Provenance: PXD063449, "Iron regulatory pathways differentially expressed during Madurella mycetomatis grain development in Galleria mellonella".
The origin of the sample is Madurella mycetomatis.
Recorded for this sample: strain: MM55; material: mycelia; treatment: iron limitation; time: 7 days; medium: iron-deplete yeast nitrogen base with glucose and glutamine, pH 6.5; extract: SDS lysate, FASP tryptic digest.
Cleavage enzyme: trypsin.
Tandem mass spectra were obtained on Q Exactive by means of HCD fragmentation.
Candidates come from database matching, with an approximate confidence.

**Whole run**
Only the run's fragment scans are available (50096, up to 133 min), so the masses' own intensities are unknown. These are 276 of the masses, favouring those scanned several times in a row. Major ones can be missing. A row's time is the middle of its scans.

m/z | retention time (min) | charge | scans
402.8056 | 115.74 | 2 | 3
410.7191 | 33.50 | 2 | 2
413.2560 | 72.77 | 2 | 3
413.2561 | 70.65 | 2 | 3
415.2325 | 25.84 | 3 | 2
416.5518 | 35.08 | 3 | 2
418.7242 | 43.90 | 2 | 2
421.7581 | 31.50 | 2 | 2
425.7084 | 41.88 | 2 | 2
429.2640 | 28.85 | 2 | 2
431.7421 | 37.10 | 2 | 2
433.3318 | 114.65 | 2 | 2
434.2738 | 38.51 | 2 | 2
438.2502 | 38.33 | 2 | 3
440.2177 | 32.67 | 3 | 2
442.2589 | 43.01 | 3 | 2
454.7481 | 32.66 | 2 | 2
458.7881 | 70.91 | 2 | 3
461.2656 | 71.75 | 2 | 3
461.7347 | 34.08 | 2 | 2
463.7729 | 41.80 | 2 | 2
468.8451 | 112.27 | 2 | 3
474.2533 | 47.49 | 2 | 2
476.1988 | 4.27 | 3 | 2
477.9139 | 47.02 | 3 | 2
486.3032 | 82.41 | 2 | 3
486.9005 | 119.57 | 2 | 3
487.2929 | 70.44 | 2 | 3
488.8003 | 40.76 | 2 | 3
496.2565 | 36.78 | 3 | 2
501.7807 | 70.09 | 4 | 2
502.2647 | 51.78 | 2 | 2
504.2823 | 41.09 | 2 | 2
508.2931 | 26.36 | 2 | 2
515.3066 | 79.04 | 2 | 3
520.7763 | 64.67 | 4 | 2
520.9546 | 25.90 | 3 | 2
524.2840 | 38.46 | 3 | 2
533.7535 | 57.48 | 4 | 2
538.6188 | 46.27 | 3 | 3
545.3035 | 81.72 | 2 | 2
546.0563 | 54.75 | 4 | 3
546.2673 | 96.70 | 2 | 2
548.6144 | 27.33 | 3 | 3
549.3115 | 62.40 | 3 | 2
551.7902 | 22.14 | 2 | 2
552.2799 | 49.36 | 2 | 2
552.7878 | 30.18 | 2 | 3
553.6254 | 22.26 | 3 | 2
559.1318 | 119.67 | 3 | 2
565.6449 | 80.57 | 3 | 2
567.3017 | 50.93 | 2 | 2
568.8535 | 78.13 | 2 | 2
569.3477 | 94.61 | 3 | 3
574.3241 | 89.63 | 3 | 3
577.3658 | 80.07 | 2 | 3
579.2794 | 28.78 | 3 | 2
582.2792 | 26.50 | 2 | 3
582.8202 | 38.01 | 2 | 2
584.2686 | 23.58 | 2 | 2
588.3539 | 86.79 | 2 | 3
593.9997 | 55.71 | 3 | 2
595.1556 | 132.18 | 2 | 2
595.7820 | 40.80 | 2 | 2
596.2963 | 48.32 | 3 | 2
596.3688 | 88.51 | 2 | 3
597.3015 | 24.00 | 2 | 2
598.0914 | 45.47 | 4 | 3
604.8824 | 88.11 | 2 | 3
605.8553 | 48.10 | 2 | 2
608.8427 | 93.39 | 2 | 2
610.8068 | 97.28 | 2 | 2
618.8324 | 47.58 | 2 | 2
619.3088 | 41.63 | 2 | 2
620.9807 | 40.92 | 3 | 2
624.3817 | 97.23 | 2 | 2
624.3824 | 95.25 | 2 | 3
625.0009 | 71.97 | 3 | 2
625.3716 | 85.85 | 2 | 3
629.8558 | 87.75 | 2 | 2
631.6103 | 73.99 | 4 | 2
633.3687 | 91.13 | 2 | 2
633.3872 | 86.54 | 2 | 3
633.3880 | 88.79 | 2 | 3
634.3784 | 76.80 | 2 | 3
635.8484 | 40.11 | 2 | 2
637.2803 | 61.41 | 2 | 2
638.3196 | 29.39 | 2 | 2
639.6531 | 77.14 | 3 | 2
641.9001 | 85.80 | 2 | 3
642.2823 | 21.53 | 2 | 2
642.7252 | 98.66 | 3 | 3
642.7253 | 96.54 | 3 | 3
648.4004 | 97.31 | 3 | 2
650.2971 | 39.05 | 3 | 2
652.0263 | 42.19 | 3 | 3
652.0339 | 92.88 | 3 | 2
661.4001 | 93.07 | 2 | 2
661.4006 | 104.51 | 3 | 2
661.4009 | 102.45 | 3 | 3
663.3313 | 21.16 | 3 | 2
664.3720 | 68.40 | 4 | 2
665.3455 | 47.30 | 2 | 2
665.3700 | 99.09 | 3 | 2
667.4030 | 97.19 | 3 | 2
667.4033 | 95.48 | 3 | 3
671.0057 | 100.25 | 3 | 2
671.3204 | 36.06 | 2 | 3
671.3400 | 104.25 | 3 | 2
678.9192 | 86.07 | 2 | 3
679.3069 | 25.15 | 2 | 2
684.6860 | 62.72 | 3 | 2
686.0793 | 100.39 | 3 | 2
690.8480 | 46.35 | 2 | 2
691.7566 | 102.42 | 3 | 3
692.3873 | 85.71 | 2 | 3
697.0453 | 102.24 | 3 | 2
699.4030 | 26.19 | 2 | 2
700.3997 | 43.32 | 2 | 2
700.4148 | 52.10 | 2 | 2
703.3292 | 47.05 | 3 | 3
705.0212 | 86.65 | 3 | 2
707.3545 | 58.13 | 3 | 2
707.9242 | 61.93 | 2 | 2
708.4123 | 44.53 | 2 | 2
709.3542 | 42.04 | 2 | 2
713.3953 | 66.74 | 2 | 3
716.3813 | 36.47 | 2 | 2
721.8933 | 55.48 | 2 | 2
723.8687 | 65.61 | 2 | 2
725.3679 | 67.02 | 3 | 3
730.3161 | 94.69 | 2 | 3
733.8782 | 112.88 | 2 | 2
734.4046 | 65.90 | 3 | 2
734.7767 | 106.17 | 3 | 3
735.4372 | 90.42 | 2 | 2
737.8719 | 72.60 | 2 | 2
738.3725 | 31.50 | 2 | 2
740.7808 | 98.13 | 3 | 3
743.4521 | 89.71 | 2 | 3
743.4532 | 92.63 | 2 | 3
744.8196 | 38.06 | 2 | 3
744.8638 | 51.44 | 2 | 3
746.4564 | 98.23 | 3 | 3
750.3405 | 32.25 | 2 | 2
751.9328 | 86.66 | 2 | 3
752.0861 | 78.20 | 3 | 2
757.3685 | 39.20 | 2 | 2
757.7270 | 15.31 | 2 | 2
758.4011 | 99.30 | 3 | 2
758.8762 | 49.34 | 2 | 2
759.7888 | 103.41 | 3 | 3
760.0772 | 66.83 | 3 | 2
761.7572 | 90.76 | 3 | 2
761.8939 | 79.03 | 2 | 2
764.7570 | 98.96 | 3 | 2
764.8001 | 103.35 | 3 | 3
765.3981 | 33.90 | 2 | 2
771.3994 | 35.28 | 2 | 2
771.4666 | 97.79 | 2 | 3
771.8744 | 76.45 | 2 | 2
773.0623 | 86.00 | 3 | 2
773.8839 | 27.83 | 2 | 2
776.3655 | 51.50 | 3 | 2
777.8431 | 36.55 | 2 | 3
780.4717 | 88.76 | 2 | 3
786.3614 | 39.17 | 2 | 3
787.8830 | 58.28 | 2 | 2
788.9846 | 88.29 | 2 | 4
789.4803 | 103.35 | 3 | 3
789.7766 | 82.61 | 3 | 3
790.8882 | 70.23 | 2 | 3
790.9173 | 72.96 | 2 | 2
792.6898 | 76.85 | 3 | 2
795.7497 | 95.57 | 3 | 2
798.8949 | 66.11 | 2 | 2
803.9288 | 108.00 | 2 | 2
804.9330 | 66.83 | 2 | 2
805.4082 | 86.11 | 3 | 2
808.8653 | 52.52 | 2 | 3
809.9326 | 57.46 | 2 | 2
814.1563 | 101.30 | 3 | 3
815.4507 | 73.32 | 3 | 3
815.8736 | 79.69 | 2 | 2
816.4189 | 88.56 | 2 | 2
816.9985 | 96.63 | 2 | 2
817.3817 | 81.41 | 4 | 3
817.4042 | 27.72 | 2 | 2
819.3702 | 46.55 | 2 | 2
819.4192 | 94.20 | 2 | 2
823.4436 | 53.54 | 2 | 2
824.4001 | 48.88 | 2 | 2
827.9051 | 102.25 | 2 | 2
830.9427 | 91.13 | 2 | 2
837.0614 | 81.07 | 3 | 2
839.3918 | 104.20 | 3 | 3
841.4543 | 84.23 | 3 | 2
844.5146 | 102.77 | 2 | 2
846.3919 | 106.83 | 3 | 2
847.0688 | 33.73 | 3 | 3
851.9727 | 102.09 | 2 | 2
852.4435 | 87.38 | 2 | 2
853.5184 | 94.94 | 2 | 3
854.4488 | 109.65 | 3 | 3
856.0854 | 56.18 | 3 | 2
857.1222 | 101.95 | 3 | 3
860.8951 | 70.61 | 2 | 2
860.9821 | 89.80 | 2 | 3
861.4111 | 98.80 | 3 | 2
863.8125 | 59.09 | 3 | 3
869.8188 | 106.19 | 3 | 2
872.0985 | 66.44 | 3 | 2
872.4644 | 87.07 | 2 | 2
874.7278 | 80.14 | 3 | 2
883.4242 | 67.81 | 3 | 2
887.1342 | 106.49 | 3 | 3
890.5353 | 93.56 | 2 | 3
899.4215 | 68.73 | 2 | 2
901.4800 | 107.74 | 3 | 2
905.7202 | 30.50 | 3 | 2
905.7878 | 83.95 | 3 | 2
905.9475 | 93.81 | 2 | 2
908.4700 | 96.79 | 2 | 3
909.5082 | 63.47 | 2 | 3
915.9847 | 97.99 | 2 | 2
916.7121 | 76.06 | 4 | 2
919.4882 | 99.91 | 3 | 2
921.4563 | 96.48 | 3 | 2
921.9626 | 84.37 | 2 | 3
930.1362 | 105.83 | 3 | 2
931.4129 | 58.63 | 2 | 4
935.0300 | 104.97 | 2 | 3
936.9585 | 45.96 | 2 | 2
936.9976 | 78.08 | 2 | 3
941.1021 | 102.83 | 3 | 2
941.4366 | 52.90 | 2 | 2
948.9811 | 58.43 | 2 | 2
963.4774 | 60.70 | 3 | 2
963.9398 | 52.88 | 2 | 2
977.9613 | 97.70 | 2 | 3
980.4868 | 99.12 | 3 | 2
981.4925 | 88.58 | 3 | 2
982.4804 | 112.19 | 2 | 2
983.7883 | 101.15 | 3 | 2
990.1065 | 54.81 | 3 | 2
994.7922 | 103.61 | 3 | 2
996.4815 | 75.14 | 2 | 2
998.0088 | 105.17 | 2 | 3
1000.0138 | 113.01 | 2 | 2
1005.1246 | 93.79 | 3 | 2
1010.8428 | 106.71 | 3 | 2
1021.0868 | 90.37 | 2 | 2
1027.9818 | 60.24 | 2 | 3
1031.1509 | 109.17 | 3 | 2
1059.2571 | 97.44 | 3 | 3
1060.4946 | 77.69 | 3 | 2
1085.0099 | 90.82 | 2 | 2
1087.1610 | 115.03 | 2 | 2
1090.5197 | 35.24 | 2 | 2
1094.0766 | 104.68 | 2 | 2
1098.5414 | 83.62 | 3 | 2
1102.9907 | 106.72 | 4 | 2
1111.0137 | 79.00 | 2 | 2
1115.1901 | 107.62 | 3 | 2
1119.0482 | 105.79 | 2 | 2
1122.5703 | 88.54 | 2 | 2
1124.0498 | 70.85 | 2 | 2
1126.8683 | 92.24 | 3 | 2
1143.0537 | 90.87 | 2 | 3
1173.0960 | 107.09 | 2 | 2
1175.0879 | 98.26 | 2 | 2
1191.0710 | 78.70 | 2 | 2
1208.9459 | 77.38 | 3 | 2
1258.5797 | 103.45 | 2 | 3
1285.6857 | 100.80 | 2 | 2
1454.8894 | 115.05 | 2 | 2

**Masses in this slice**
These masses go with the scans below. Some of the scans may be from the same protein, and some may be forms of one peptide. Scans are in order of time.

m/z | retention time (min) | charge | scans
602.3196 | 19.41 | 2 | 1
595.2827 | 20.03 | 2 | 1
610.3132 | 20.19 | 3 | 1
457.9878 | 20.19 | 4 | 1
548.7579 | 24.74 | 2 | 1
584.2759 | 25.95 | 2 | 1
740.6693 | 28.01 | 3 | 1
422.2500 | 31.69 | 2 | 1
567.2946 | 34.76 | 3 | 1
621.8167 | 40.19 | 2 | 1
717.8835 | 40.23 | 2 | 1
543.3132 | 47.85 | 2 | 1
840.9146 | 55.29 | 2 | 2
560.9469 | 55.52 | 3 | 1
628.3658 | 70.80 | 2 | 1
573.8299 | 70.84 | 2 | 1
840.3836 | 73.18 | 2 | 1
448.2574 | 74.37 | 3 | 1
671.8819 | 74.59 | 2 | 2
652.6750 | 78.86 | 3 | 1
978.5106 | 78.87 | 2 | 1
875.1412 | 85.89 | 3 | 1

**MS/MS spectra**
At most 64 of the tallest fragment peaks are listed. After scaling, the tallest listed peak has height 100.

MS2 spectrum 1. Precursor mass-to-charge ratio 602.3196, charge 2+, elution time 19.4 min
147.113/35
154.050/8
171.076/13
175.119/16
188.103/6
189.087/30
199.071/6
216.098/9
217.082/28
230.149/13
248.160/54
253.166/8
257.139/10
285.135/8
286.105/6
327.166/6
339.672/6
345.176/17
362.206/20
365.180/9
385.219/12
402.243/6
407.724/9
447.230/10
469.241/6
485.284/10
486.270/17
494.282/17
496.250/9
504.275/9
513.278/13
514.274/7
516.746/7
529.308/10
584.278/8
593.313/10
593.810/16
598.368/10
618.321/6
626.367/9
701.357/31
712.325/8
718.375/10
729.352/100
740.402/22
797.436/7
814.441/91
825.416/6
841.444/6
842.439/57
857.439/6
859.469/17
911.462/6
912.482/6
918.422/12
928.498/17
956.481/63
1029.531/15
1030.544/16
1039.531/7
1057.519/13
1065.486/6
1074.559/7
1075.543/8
Leading candidate: SEIRDQINTK (very strong, 98%)
From: RuvB-like helicase (MMYC01_201375, A0A175WCI3)
Ions assigned:
147.113  y1
248.160  y2
362.206  y3
718.375  y6
494.282  y8²⁺
217.082  b2
486.270  b4
729.352  b6
365.180  b6²⁺
842.439  b7
956.481  b8
1057.519  b9
230.149  y2-H2O
345.176  y3-NH3
857.439  y7-NH3
485.284  y8-H2O²⁺
199.071  b2-H2O
469.241  b4-NH3
712.325  b6-NH3
825.416  b7-NH3
189.087  a2
701.357  a6
814.441  a7
1029.531  a9
593.313  parent-H2O²⁺
593.810  parent-NH3²⁺
188.103  internal NT-CO
216.098  internal NT
385.219  internal IRD
513.278  internal IRDQ

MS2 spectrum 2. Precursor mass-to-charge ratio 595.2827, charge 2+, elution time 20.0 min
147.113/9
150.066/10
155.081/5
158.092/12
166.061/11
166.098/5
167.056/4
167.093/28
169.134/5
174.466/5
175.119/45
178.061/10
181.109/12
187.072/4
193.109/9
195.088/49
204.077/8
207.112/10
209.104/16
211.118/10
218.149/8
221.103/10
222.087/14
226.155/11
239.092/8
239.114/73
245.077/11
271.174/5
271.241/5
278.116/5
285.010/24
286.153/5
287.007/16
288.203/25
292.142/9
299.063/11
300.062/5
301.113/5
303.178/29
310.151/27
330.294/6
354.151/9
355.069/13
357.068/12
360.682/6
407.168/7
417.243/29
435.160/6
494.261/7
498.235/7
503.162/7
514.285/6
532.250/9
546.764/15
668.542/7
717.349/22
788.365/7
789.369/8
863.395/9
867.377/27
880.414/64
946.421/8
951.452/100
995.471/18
Leading candidate: THAYNADELR (very strong, 99%)
From: RuvB-like helicase (MMYC01_201375, A0A175WCI3)
Ions assigned:
175.119  y1
288.203  y2
417.243  y3
717.349  y6
880.414  y7
951.452  y8
239.114  b2
310.151  b3
158.092  y1-NH3
271.174  y2-NH3
863.395  y7-NH3
221.103  b2-H2O
292.142  b3-H2O
211.118  a2
181.109  internal HA-CO
187.072  internal AD
209.104  internal HA
245.077  internal DE
278.116  internal YN
301.113  internal NAD

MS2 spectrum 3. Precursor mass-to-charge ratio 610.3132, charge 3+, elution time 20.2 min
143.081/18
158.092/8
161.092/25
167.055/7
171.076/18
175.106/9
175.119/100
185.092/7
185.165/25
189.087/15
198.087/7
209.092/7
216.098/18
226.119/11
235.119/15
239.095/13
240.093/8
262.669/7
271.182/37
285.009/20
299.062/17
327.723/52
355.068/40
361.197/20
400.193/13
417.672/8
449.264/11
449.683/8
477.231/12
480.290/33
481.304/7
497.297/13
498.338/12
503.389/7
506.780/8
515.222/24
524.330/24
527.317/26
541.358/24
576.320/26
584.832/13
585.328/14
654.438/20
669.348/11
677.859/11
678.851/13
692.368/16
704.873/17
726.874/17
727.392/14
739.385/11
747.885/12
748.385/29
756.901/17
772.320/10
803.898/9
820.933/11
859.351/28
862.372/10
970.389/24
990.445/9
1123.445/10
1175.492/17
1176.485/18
Leading candidate: TSQSAADDRQDIPIRR (very strong, 99%)
From: mRNA stability protein (MMYC01_205784, A0A175W3Q8)
Ions assigned:
175.119  y1
541.358  y4
271.182  y4²⁺
654.438  y5
327.723  y5²⁺
449.264  y7²⁺
527.317  y8²⁺
584.832  y9²⁺
677.859  y11²⁺
756.901  y13²⁺
820.933  y14²⁺
189.087  b2
1175.492  b11
158.092  y1-NH3
524.330  y4-NH3
262.669  y4-NH3²⁺
576.320  y9-NH3²⁺
669.348  y11-NH3²⁺
704.873  y12-NH3²⁺
747.885  y13-H2O²⁺
748.385  y13-NH3²⁺
171.076  b2-H2O
161.092  a2
143.081  internal AA
198.087  internal SQ-H2O
216.098  internal SQ
400.193  internal DRQ
515.222  internal DDRQ
585.328  y9²⁺+i

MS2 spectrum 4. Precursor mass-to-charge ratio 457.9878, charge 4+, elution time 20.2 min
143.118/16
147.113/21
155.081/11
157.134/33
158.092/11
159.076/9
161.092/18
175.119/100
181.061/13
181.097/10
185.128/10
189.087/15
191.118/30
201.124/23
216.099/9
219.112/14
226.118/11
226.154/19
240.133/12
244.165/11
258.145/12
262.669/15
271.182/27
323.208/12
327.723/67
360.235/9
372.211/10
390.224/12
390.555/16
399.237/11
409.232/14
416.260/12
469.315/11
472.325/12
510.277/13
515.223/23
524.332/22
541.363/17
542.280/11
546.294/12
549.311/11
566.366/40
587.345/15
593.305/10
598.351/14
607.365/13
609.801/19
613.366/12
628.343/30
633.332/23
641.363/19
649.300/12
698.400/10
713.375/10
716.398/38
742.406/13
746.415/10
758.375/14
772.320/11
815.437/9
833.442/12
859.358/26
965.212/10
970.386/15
The same neutral mass as scan 3, in a different charge state and at about the same time. Recurring here: scan 3's b2, y1, y4, y4²⁺ and y5²⁺.
Leading candidate: TSQSAADDRQDIPIRR (strong, 90%)
From: mRNA stability protein (MMYC01_205784, A0A175W3Q8)
Ions assigned:
175.119  y1
541.363  y4
271.182  y4²⁺
327.723  y5²⁺
390.224  y9³⁺
713.375  y12²⁺
189.087  b2
158.092  y1-NH3
524.332  y4-NH3
262.669  y4-NH3²⁺
633.332  y10-H2O²⁺
161.092  a2
515.223  internal DDRQ
390.555  y9³⁺+i

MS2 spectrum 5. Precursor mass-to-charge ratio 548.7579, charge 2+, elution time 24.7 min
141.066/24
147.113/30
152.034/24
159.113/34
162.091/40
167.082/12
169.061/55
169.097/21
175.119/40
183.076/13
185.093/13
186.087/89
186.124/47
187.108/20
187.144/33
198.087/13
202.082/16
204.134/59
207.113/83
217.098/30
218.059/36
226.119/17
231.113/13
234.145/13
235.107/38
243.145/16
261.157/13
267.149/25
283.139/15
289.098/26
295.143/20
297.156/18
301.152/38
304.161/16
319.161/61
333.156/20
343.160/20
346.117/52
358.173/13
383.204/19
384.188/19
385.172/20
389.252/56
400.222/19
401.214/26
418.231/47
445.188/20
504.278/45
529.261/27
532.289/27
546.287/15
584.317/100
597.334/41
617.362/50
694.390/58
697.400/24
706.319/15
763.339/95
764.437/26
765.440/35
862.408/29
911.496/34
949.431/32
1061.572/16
Leading candidate: FSVGC[+57.0215]QVDGK (very strong, 99%)
From: 60S ribosomal protein L12 (MMYC01_205843, A0A175W4X8)
Ions assigned:
147.113  y1
204.134  y2
319.161  y3
418.231  y4
546.287  y5
706.319  y6
763.339  y7
862.408  y8
949.431  y9
235.107  b2
186.124  y2-H2O
187.108  y2-NH3
301.152  y3-H2O
400.222  y4-H2O
529.261  y5-NH3
217.098  b2-H2O
207.113  a2
343.160  internal QVD
346.117  internal GC[+57.0215]Q
445.188  internal VGC[+57.0215]Q

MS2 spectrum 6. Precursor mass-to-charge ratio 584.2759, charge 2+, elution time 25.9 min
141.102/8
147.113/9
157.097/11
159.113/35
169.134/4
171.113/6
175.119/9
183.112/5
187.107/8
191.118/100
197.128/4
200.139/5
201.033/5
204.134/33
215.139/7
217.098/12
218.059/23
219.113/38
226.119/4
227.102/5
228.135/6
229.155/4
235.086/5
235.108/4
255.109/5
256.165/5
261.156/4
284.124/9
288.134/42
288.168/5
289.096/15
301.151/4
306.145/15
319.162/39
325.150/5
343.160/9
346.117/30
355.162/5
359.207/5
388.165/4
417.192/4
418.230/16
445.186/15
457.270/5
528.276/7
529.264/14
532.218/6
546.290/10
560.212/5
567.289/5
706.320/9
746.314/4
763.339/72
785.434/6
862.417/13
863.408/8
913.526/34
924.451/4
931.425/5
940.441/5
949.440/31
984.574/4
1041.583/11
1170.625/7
Relative to scan 5, the neutral mass is about 71.04 Da heavier. Shared peaks include scan 5's y2, y3, y4, y5, y6, y7, y8 and y9. Shifted by that mass: scan 5's b2 to 306.145 (b3 here).
Leading candidate: AFSVGC[+57.0215]QVDGK (very strong, 99%)
From: 60S ribosomal protein L12 (MMYC01_205843, A0A175W4X8)
Ions assigned:
147.113  y1
204.134  y2
319.162  y3
418.230  y4
546.290  y5
706.320  y6
763.339  y7
862.417  y8
949.440  y9
219.113  b2
306.145  b3
187.107  y2-NH3
301.151  y3-H2O
528.276  y5-H2O
529.264  y5-NH3
746.314  y7-NH3
931.425  y9-H2O
288.134  b3-H2O
191.118  a2
157.097  internal VG
200.139  internal QV-CO
217.098  internal FS-H2O
218.059  internal GC[+57.0215]
228.135  internal QV
235.108  internal FS
289.096  internal C[+57.0215]Q
343.160  internal QVD
346.117  internal GC[+57.0215]Q
388.165  internal C[+57.0215]QV
445.186  internal VGC[+57.0215]Q

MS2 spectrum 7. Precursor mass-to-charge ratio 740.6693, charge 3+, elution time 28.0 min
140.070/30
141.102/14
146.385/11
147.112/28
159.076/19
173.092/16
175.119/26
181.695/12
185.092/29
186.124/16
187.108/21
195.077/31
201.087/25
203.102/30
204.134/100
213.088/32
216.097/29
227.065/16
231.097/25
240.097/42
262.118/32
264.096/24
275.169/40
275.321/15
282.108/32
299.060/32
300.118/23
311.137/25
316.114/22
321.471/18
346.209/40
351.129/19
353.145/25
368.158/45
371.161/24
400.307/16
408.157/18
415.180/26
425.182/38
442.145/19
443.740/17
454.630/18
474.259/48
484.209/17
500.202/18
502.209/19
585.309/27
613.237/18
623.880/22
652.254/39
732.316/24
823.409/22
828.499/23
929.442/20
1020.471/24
Leading candidate: ETSAEDVEAATEEQQQQAAGK (strong, 90%)
From: mRNA stability protein (MMYC01_205784, A0A175W3Q8)
Ions assigned:
147.112  y1
204.134  y2
275.169  y3
346.209  y4
474.259  y5
231.097  b2
732.316  b7
186.124  y2-H2O
187.108  y2-NH3
585.309  y6-NH3
213.088  b2-H2O
300.118  b3-H2O
371.161  b4-H2O
500.202  b5-H2O
203.102  a2
316.114  internal AED
415.180  internal AEDV

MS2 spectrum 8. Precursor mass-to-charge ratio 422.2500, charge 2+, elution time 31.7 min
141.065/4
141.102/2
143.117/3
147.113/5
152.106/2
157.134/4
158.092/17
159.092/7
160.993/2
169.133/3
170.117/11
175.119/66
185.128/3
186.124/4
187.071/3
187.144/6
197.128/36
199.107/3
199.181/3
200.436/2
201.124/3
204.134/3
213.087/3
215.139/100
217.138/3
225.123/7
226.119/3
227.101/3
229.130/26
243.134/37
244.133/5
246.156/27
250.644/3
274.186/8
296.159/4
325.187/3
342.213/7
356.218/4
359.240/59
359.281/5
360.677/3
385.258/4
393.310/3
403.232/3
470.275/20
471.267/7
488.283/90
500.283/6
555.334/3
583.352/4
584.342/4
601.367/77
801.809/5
Leading candidate: EIIEIAR (very strong, 99%)
From: 60S ribosomal protein L12 (MMYC01_205843, A0A175W4X8)
Ions assigned:
175.119  y1
246.156  y2
359.240  y3
488.283  y4
601.367  y5
243.134  b2
356.218  b3
158.092  y1-NH3
229.130  y2-NH3
342.213  y3-NH3
470.275  y4-H2O
583.352  y5-H2O
584.342  y5-NH3
225.123  b2-H2O
215.139  a2
157.134  internal IA-CO
185.128  internal IA

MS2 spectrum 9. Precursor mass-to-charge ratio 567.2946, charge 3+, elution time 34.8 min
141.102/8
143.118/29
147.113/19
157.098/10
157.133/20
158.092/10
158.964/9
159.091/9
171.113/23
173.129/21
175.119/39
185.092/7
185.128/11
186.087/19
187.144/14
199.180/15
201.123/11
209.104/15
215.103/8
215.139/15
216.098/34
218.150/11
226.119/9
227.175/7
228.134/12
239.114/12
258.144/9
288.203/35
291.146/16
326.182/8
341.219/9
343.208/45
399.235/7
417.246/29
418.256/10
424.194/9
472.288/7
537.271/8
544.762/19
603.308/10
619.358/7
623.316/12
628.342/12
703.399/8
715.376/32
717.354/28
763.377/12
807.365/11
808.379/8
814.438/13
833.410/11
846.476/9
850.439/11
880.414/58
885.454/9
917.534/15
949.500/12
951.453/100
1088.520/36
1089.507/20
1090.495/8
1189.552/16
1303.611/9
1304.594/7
Compared with scan 2, this peptide measures about 510.31 Da heavier. The peaks in common include that scan's y1, y2, y3, y6, y7 and y8.
Leading candidate: VAIINTHAYNADELR (very strong, 99%)
From: RuvB-like helicase (MMYC01_201375, A0A175WCI3)
Ions assigned:
175.119  y1
288.203  y2
417.246  y3
603.308  y5
717.354  y6
880.414  y7
951.453  y8
1088.520  y9
544.762  y9²⁺
1189.552  y10
1303.611  y11
171.113  b2
763.377  b14²⁺
158.092  y1-NH3
399.235  y3-H2O
143.118  a2
850.439  parent²⁺
157.133  internal AI-CO
185.128  internal AI
186.087  internal NA
199.180  internal II-CO
209.104  internal HA
216.098  internal NT
227.175  internal II
228.134  internal IN
239.114  internal TH
341.219  internal IIN
424.194  internal NTHA

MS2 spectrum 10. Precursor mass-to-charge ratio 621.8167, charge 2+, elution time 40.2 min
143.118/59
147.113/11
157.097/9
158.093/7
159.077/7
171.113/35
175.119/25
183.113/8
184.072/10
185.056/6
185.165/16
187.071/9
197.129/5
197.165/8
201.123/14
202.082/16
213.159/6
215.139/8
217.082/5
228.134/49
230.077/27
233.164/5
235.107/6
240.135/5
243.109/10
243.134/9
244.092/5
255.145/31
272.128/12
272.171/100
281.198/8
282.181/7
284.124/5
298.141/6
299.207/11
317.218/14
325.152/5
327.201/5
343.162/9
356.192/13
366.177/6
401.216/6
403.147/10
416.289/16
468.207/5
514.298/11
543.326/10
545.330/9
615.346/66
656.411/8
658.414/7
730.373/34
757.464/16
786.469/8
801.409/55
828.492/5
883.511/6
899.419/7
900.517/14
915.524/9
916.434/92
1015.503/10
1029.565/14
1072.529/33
Leading candidate: GLGVDADTLEPR (very strong, 99%)
From: RuvB-like helicase (MMYC01_201375, A0A175WCI3)
Ions assigned:
175.119  y1
272.171  y2
401.216  y3
514.298  y4
615.346  y5
730.373  y6
801.409  y7
916.434  y8
1015.503  y9
1072.529  y10
171.113  b2
228.134  b3
327.201  b4
158.093  y1-NH3
255.145  y2-NH3
143.118  a2
299.207  a4
157.097  internal GV
159.077  internal DA-CO
187.071  internal DA
197.129  internal TL-H2O
215.139  internal TL
217.082  internal DT
243.134  internal LE
343.162  internal GVDA
403.147  internal DADT

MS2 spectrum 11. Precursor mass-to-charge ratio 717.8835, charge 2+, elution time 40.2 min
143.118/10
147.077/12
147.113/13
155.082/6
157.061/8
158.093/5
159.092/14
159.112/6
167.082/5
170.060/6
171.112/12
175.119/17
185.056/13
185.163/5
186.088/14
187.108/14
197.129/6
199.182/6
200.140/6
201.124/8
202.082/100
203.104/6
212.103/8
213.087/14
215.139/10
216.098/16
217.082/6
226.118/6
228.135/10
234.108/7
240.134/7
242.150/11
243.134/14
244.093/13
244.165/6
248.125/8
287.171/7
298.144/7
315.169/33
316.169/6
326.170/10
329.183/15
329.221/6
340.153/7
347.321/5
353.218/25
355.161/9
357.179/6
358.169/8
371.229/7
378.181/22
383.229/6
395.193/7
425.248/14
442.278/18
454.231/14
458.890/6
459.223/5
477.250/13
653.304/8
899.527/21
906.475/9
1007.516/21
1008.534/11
Leading candidate: SNLITTSQLVC[+57.0215]AK (very strong, 99%)
From: RuvB-like helicase (MMYC01_201375, A0A175WCI3)
Ions assigned:
147.113  y1
378.181  y3
477.250  y4
906.475  y8
1007.516  y9
202.082  b2
315.169  b3
200.140  y2-H2O
201.124  y2-NH3
185.056  b2-NH3
298.144  b3-NH3
287.171  a3
329.183  internal SQL

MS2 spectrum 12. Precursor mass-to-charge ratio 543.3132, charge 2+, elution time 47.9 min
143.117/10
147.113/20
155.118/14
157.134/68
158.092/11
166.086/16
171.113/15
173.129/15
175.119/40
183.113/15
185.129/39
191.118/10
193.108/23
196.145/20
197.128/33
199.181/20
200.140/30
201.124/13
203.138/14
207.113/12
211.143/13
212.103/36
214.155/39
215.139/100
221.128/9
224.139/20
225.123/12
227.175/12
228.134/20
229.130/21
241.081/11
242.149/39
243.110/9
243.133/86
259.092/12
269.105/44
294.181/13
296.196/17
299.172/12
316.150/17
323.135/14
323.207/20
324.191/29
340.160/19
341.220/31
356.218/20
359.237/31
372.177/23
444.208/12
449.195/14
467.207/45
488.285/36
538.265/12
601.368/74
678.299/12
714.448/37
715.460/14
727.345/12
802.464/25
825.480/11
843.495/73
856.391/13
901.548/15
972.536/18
Against scan 8, this peptide measures about 242.13 Da heavier. Shared peaks include that scan's y1, y3, y4 and y5.
Leading candidate: LEEIIEIAR (very strong, 99%)
From: 60S ribosomal protein L12 (MMYC01_205843, A0A175W4X8)
Ions assigned:
175.119  y1
359.237  y3
488.285  y4
601.368  y5
714.448  y6
843.495  y7
972.536  y8
243.133  b2
372.177  b3
158.092  y1-NH3
229.130  y2-NH3
825.480  y7-H2O
225.123  b2-H2O
215.139  a2
356.218  internal EII

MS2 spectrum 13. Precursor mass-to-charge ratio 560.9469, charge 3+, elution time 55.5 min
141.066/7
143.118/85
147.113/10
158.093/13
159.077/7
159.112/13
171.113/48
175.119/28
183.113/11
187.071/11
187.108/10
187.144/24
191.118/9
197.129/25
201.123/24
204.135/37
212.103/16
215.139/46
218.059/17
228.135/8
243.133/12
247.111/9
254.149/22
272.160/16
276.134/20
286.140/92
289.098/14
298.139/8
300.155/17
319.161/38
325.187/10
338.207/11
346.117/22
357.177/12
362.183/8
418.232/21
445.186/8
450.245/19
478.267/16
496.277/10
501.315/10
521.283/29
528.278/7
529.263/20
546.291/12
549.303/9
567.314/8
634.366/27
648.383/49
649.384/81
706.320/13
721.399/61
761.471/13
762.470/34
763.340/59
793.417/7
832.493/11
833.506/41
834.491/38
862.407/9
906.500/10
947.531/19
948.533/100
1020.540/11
Compared with scan 6, this peptide measures about 513.28 Da heavier. Shared peaks include scan 6's y1, y2, y3, y4, y5, y6, y7 and y8.
Leading candidate: EILGTAFSVGC[+57.0215]QVDGK (very strong, 99%)
From: 60S ribosomal protein L12 (MMYC01_205843, A0A175W4X8)
Ions assigned:
147.113  y1
204.135  y2
319.161  y3
418.232  y4
546.291  y5
706.320  y6
763.340  y7
862.407  y8
243.133  b2
187.108  y2-NH3
528.278  y5-H2O
529.263  y5-NH3
338.207  b3-H2O
496.277  b5-H2O
567.314  b6-H2O
215.139  a2
254.149  internal LGT-H2O
272.160  internal LGT
346.117  internal GC[+57.0215]Q
445.186  internal VGC[+57.0215]Q

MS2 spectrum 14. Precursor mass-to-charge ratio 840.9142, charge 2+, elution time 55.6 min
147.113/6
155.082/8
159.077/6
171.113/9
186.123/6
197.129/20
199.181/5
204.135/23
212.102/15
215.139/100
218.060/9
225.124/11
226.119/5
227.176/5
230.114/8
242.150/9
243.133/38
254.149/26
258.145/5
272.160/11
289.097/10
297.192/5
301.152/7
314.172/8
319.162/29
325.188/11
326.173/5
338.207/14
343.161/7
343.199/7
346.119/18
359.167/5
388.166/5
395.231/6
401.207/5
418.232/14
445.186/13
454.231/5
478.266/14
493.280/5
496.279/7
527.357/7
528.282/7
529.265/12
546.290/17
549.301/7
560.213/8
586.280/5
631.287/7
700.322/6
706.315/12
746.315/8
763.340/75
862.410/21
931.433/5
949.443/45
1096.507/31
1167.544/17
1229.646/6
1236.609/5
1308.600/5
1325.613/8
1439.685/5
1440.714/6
Same neutral mass as scan 13, in a different charge state and at about the same time. The peaks in common include that scan's y1, y2, y3, y4, y5, y6, y7 and y8.
Leading candidate: EILGTAFSVGC[+57.0215]QVDGK (very strong, 99%)
From: 60S ribosomal protein L12 (MMYC01_205843, A0A175W4X8)
Ions assigned:
147.113  y1
204.135  y2
319.162  y3
418.232  y4
546.290  y5
706.315  y6
763.340  y7
862.410  y8
949.443  y9
1096.507  y10
1167.544  y11
1325.613  y13
243.133  b2
186.123  y2-H2O
301.152  y3-H2O
401.207  y4-NH3
528.282  y5-H2O
529.265  y5-NH3
746.315  y7-NH3
931.433  y9-H2O
1308.600  y13-NH3
225.124  b2-H2O
338.207  b3-H2O
395.231  b4-H2O
496.279  b5-H2O
215.139  a2
159.077  internal GT
171.113  internal LG
199.181  internal IL-CO
212.102  internal GTA-H2O
218.060  internal GC[+57.0215]
227.176  internal IL
230.114  internal GTA
254.149  internal LGT-H2O
272.160  internal LGT
289.097  internal C[+57.0215]Q
343.161  internal QVD
343.199  internal LGTA
346.119  internal GC[+57.0215]Q
388.166  internal C[+57.0215]QV
445.186  internal VGC[+57.0215]Q

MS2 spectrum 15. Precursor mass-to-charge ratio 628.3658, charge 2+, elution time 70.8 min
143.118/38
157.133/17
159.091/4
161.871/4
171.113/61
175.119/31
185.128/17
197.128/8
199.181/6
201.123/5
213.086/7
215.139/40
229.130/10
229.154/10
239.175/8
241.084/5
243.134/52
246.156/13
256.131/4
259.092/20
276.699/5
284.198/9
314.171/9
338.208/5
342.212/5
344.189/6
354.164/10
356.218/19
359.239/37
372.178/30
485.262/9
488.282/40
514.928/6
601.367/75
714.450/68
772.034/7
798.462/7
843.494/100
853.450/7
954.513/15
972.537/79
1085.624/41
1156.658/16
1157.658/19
Compared with scan 12, this peptide measures about 170.11 Da heavier. The peaks in common include that scan's y1, y3, y4, y5, y6, y7 and y8.
Leading candidate: VALEEIIEIAR (very strong, 99%)
From: 60S ribosomal protein L12 (MMYC01_205843, A0A175W4X8)
Ions assigned:
175.119  y1
246.156  y2
359.239  y3
488.282  y4
601.367  y5
714.450  y6
843.494  y7
972.537  y8
1085.624  y9
1156.658  y10
171.113  b2
284.198  b3
229.130  y2-NH3
342.212  y3-NH3
143.118  a2
157.133  internal AL-CO
185.128  internal AL
215.139  internal LE-CO
241.084  internal EE-H2O
243.134  internal LE
259.092  internal EE
314.171  internal ALE
338.208  internal EII-H2O
354.164  internal LEE-H2O
356.218  internal EII
372.178  internal LEE
485.262  internal LEEI
1157.658  y10+i

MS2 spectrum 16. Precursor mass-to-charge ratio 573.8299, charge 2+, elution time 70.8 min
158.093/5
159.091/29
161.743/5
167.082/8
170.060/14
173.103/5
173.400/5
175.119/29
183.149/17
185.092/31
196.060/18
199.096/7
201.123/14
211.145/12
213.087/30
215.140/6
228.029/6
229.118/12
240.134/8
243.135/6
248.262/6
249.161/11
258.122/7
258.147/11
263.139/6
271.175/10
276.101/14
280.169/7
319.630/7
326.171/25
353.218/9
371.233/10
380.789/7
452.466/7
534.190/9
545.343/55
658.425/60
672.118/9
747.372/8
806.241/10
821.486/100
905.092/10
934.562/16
Leading candidate: DPIYLGSLLR (very strong, 99%)
From: Extragenic suppressor of kinetochore protein 1 (MMYC01_210070, A0A175VQ89)
Ions assigned:
175.119  y1
545.343  y5
658.425  y6
821.486  y7
213.087  b2
326.171  b3
158.093  y1-NH3
271.175  y2-NH3
185.092  a2
183.149  internal PI-CO
201.123  internal SL
211.145  internal PI
240.134  internal LGS-H2O
258.147  internal LGS

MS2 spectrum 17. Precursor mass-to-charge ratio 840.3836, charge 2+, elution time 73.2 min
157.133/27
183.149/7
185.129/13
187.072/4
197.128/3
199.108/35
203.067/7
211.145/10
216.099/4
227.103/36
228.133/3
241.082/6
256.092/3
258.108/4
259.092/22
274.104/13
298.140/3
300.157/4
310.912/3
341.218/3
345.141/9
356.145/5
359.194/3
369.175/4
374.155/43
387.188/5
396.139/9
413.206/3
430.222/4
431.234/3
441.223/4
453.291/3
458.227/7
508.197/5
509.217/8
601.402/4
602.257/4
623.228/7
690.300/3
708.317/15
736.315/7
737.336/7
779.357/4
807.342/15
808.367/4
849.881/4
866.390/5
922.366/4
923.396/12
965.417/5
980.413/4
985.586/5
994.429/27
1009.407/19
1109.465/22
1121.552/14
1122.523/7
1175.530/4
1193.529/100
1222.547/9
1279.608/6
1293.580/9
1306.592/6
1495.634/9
Leading candidate: AISDAIDAGEIDIPEE, carrying a sodium ion in place of a proton (+21.982 Da) at an undetermined site (strong, 90%)
From: 60S ribosomal protein L12 (MMYC01_205843, A0A175W4X8)
Ions assigned:
374.155  y3
602.257  y5
866.390  y7
923.396  y8
994.429  y9
1109.465  y10
1222.547  y11
1293.580  y12
1495.634  y14
185.129  b2
387.188  b4
458.227  b5
965.417  b10
1193.529  b12
1306.592  b13
259.092  y2-H2O
356.145  y3-H2O
369.175  b4-H2O
1175.530  b12-H2O
157.133  a2
359.194  a4
183.149  internal IP-CO
187.072  internal DA
199.108  internal PE-CO
203.067  internal SD
211.145  internal IP
227.103  internal PE
256.092  internal SDA-H2O
274.104  internal SDA
300.157  internal DAI

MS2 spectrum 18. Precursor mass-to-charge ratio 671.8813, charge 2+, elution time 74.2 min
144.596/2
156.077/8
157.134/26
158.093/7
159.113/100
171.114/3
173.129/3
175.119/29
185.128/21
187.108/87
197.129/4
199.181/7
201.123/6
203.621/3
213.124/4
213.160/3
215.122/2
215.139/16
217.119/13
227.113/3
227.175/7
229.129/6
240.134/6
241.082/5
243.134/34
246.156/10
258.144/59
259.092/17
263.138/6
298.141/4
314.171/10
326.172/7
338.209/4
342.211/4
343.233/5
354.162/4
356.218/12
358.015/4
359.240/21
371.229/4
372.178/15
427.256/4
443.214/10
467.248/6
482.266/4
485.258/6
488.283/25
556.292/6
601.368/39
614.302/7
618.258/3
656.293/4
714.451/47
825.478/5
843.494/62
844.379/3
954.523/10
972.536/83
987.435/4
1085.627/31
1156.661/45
Compared with scan 15, the neutral mass is about 87.03 Da heavier. The peaks in common include scan 15's y3, y4, y5, y6, y7, y8, y9 and y10. Moved by the same mass: that scan's b2 to 258.144 (b3 here), b3 to 371.229 (b4 here).
Leading candidate: SVALEEIIEIAR (very strong, 99%)
From: 60S ribosomal protein L12 (MMYC01_205843, A0A175W4X8)
Ions assigned:
175.119  y1
246.156  y2
359.240  y3
488.283  y4
601.368  y5
714.451  y6
843.494  y7
972.536  y8
1085.627  y9
1156.661  y10
187.108  b2
258.144  b3
371.229  b4
158.093  y1-NH3
229.129  y2-NH3
342.211  y3-NH3
825.478  y7-H2O
954.523  y8-H2O
240.134  b3-H2O
482.266  b5-H2O
159.113  a2
343.233  a4
157.134  internal AL-CO
171.114  internal VA
185.128  internal AL
199.181  internal II-CO
215.139  internal LE-CO
227.175  internal II
241.082  internal EE-H2O
243.134  internal LE
259.092  internal EE
314.171  internal ALE
338.209  internal EII-H2O
356.218  internal EII
372.178  internal LEE
427.256  internal IEIA
443.214  internal ALEE
485.258  internal LEEI

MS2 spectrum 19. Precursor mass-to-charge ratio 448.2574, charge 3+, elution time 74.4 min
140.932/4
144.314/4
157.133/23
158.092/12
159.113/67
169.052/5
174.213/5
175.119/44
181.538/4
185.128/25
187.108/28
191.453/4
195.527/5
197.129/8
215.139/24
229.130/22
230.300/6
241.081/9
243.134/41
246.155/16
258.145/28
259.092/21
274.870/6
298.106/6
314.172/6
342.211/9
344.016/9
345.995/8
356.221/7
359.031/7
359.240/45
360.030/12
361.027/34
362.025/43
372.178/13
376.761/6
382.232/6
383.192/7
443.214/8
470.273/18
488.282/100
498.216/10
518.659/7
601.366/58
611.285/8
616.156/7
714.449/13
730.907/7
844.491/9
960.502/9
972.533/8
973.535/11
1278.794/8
The same neutral mass as scan 18, at another charge and at about the same time. Recurring here: that scan's b3, y1, y2, y3, y4, y5, y6 and y8.
Leading candidate: SVALEEIIEIAR (very strong, 99%)
From: 60S ribosomal protein L12 (MMYC01_205843, A0A175W4X8)
Ions assigned:
175.119  y1
246.155  y2
359.240  y3
488.282  y4
601.366  y5
714.449  y6
972.533  y8
187.108  b2
258.145  b3
158.092  y1-NH3
229.130  y2-NH3
342.211  y3-NH3
470.273  y4-H2O
159.113  a2
157.133  internal AL-CO
185.128  internal AL
215.139  internal LE-CO
241.081  internal EE-H2O
243.134  internal LE
259.092  internal EE
314.172  internal ALE
372.178  internal LEE
443.214  internal ALEE

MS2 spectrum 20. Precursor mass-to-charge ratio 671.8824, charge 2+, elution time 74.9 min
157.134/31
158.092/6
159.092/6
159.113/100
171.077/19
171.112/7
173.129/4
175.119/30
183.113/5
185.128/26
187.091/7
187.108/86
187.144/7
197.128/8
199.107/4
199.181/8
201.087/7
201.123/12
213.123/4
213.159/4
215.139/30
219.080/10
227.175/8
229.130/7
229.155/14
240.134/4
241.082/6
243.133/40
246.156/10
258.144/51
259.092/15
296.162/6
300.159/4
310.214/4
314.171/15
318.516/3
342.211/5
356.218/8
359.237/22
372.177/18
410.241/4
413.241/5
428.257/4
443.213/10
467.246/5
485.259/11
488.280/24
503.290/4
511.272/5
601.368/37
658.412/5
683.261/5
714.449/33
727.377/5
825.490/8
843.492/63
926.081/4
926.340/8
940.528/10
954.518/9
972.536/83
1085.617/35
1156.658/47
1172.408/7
The same neutral mass as scan 19, in a different charge state. The peaks in common include that scan's b3, y1, y2, y3, y4, y5, y6 and y8.
Leading candidate: SVALEEIIEIAR (very strong, 99%)
From: 60S ribosomal protein L12 (MMYC01_205843, A0A175W4X8)
Ions assigned:
175.119  y1
246.156  y2
359.237  y3
488.280  y4
601.368  y5
714.449  y6
843.492  y7
972.536  y8
1085.617  y9
1156.658  y10
187.108  b2
258.144  b3
158.092  y1-NH3
229.130  y2-NH3
342.211  y3-NH3
413.241  y7-H2O²⁺
954.518  y8-H2O
240.134  b3-H2O
159.113  a2
157.134  internal AL-CO
171.112  internal VA
185.128  internal AL
199.181  internal II-CO
215.139  internal LE-CO
227.175  internal II
241.082  internal EE-H2O
243.133  internal LE
259.092  internal EE
296.162  internal ALE-H2O
314.171  internal ALE
356.218  internal EII
372.177  internal LEE
443.213  internal ALEE
485.259  internal LEEI

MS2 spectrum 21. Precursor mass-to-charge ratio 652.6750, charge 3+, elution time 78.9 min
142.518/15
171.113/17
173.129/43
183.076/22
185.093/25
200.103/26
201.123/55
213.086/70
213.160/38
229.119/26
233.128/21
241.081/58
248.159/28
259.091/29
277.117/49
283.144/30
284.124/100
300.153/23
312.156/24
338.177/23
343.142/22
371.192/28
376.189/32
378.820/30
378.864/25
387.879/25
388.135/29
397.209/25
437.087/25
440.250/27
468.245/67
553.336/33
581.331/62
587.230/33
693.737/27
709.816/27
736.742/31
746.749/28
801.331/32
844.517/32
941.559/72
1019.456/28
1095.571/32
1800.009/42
Leading candidate: AQEEEVDLTPDALALLTK (strong, 90%)
From: RuvB-like helicase (MMYC01_201375, A0A175WCI3)
Ions assigned:
248.159  y2
844.517  y8
941.559  y9
200.103  b2
587.230  b5
801.331  b7
183.076  b2-NH3

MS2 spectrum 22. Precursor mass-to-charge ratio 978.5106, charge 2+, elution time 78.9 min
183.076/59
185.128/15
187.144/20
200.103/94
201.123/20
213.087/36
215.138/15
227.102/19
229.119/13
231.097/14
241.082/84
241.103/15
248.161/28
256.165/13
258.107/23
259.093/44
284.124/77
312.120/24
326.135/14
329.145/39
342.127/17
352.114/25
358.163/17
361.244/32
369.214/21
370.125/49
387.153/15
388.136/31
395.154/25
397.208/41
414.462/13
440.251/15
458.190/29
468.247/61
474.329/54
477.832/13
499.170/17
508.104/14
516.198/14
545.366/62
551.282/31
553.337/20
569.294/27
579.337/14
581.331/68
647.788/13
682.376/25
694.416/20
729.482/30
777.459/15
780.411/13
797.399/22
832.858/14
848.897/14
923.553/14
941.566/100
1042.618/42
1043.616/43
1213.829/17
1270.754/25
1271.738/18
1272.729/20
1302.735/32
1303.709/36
Same neutral mass as scan 21, at another charge and at about the same time. Shared peaks include that scan's b2, y2 and y9.
Leading candidate: AQEEEVDLTPDALALLTK (very strong, 99%)
From: RuvB-like helicase (MMYC01_201375, A0A175WCI3)
Ions assigned:
248.161  y2
361.244  y3
474.329  y4
545.366  y5
729.482  y7
941.566  y9
1042.618  y10
200.103  b2
329.145  b3
458.190  b4
923.553  y9-H2O
183.076  b2-NH3
312.120  b3-NH3
256.165  internal ALA
284.124  internal PDA
358.163  internal EEV
370.125  internal EEE-H2O
387.153  internal QEE
388.136  internal EEE
397.208  internal PDAL
468.247  internal PDALA
516.198  internal QEEE
581.331  internal PDALAL
1043.616  y10+i

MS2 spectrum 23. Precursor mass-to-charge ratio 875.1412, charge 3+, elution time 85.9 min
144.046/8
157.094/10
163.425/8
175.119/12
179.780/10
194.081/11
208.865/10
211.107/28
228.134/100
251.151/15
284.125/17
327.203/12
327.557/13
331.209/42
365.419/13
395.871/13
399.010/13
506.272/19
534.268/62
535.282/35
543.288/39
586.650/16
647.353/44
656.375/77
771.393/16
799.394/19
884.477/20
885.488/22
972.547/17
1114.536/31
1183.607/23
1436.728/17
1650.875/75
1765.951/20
Leading candidate: VQVPADLHLPVQIVDDIDLPDVGR (strong, 90%)
From: DUF1308 domain-containing protein (MMYC01_205502, A0A175W423)
Ions assigned:
175.119  y1
331.209  y3
543.288  y5
656.375  y6
771.393  y7
884.477  y8
1114.536  y10
1650.875  y15
228.134  b2
327.203  b3
1436.728  y13-H2O
211.107  b2-NH3
251.151  internal LH
284.125  internal PAD
534.268  internal PADLH
647.353  internal PADLHL
885.488  y8+i

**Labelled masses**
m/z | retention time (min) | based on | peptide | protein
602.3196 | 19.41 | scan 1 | SEIRDQINTK | RuvB-like helicase (A0A175WCI3)
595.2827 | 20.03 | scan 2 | THAYNADELR | RuvB-like helicase (A0A175WCI3)
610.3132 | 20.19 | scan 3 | TSQSAADDRQDIPIRR | mRNA stability protein (A0A175W3Q8)
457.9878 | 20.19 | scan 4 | TSQSAADDRQDIPIRR | mRNA stability protein (A0A175W3Q8)
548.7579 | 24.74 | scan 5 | FSVGC[+57.0215]QVDGK | 60S ribosomal protein L12 (A0A175W4X8)
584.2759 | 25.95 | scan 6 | AFSVGC[+57.0215]QVDGK | 60S ribosomal protein L12 (A0A175W4X8)
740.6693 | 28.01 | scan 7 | ETSAEDVEAATEEQQQQAAGK | mRNA stability protein (A0A175W3Q8)
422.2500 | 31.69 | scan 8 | EIIEIAR | 60S ribosomal protein L12 (A0A175W4X8)
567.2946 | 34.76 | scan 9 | VAIINTHAYNADELR | RuvB-like helicase (A0A175WCI3)
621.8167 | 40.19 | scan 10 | GLGVDADTLEPR | RuvB-like helicase (A0A175WCI3)
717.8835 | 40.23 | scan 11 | SNLITTSQLVC[+57.0215]AK | RuvB-like helicase (A0A175WCI3)
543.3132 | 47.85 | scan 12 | LEEIIEIAR | 60S ribosomal protein L12 (A0A175W4X8)
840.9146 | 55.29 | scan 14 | EILGTAFSVGC[+57.0215]QVDGK | 60S ribosomal protein L12 (A0A175W4X8)
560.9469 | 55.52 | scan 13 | EILGTAFSVGC[+57.0215]QVDGK | 60S ribosomal protein L12 (A0A175W4X8)
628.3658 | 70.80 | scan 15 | VALEEIIEIAR | 60S ribosomal protein L12 (A0A175W4X8)
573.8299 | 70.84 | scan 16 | DPIYLGSLLR | Extragenic suppressor of kinetochore protein 1 (A0A175VQ89)
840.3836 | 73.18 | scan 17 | AISDAIDAGEIDIPEE, carrying a sodium ion in place of a proton (+21.982 Da) at an undetermined site | 60S ribosomal protein L12 (A0A175W4X8)
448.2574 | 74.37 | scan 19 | SVALEEIIEIAR | 60S ribosomal protein L12 (A0A175W4X8)
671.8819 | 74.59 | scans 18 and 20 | SVALEEIIEIAR | 60S ribosomal protein L12 (A0A175W4X8)
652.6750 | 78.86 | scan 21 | AQEEEVDLTPDALALLTK | RuvB-like helicase (A0A175WCI3)
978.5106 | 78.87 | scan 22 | AQEEEVDLTPDALALLTK | RuvB-like helicase (A0A175WCI3)
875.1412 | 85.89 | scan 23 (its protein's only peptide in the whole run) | VQVPADLHLPVQIVDDIDLPDVGR | DUF1308 domain-containing protein (A0A175W423) (rests on one peptide)

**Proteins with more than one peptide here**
- Scans 1, 2, 9, 10, 11, 21 and 22: 6 peptides of RuvB-like helicase (MMYC01_201375, A0A175WCI3). These scans cover residues 28-39, 268-277, 352-366, 373-390 and 401-413 of its 470 residues.
- Scans 3, 4 and 7: 2 peptides of mRNA stability protein (MMYC01_205784, A0A175W3Q8). These scans cover residues 120-156 of its 156 residues.
- Scans 5, 6, 8, 12, 13, 14, 15, 17, 18, 19 and 20: 8 peptides of 60S ribosomal protein L12 (MMYC01_205843, A0A175W4X8). These scans cover residues 88-99, 116-131 and 135-150 of its 150 residues.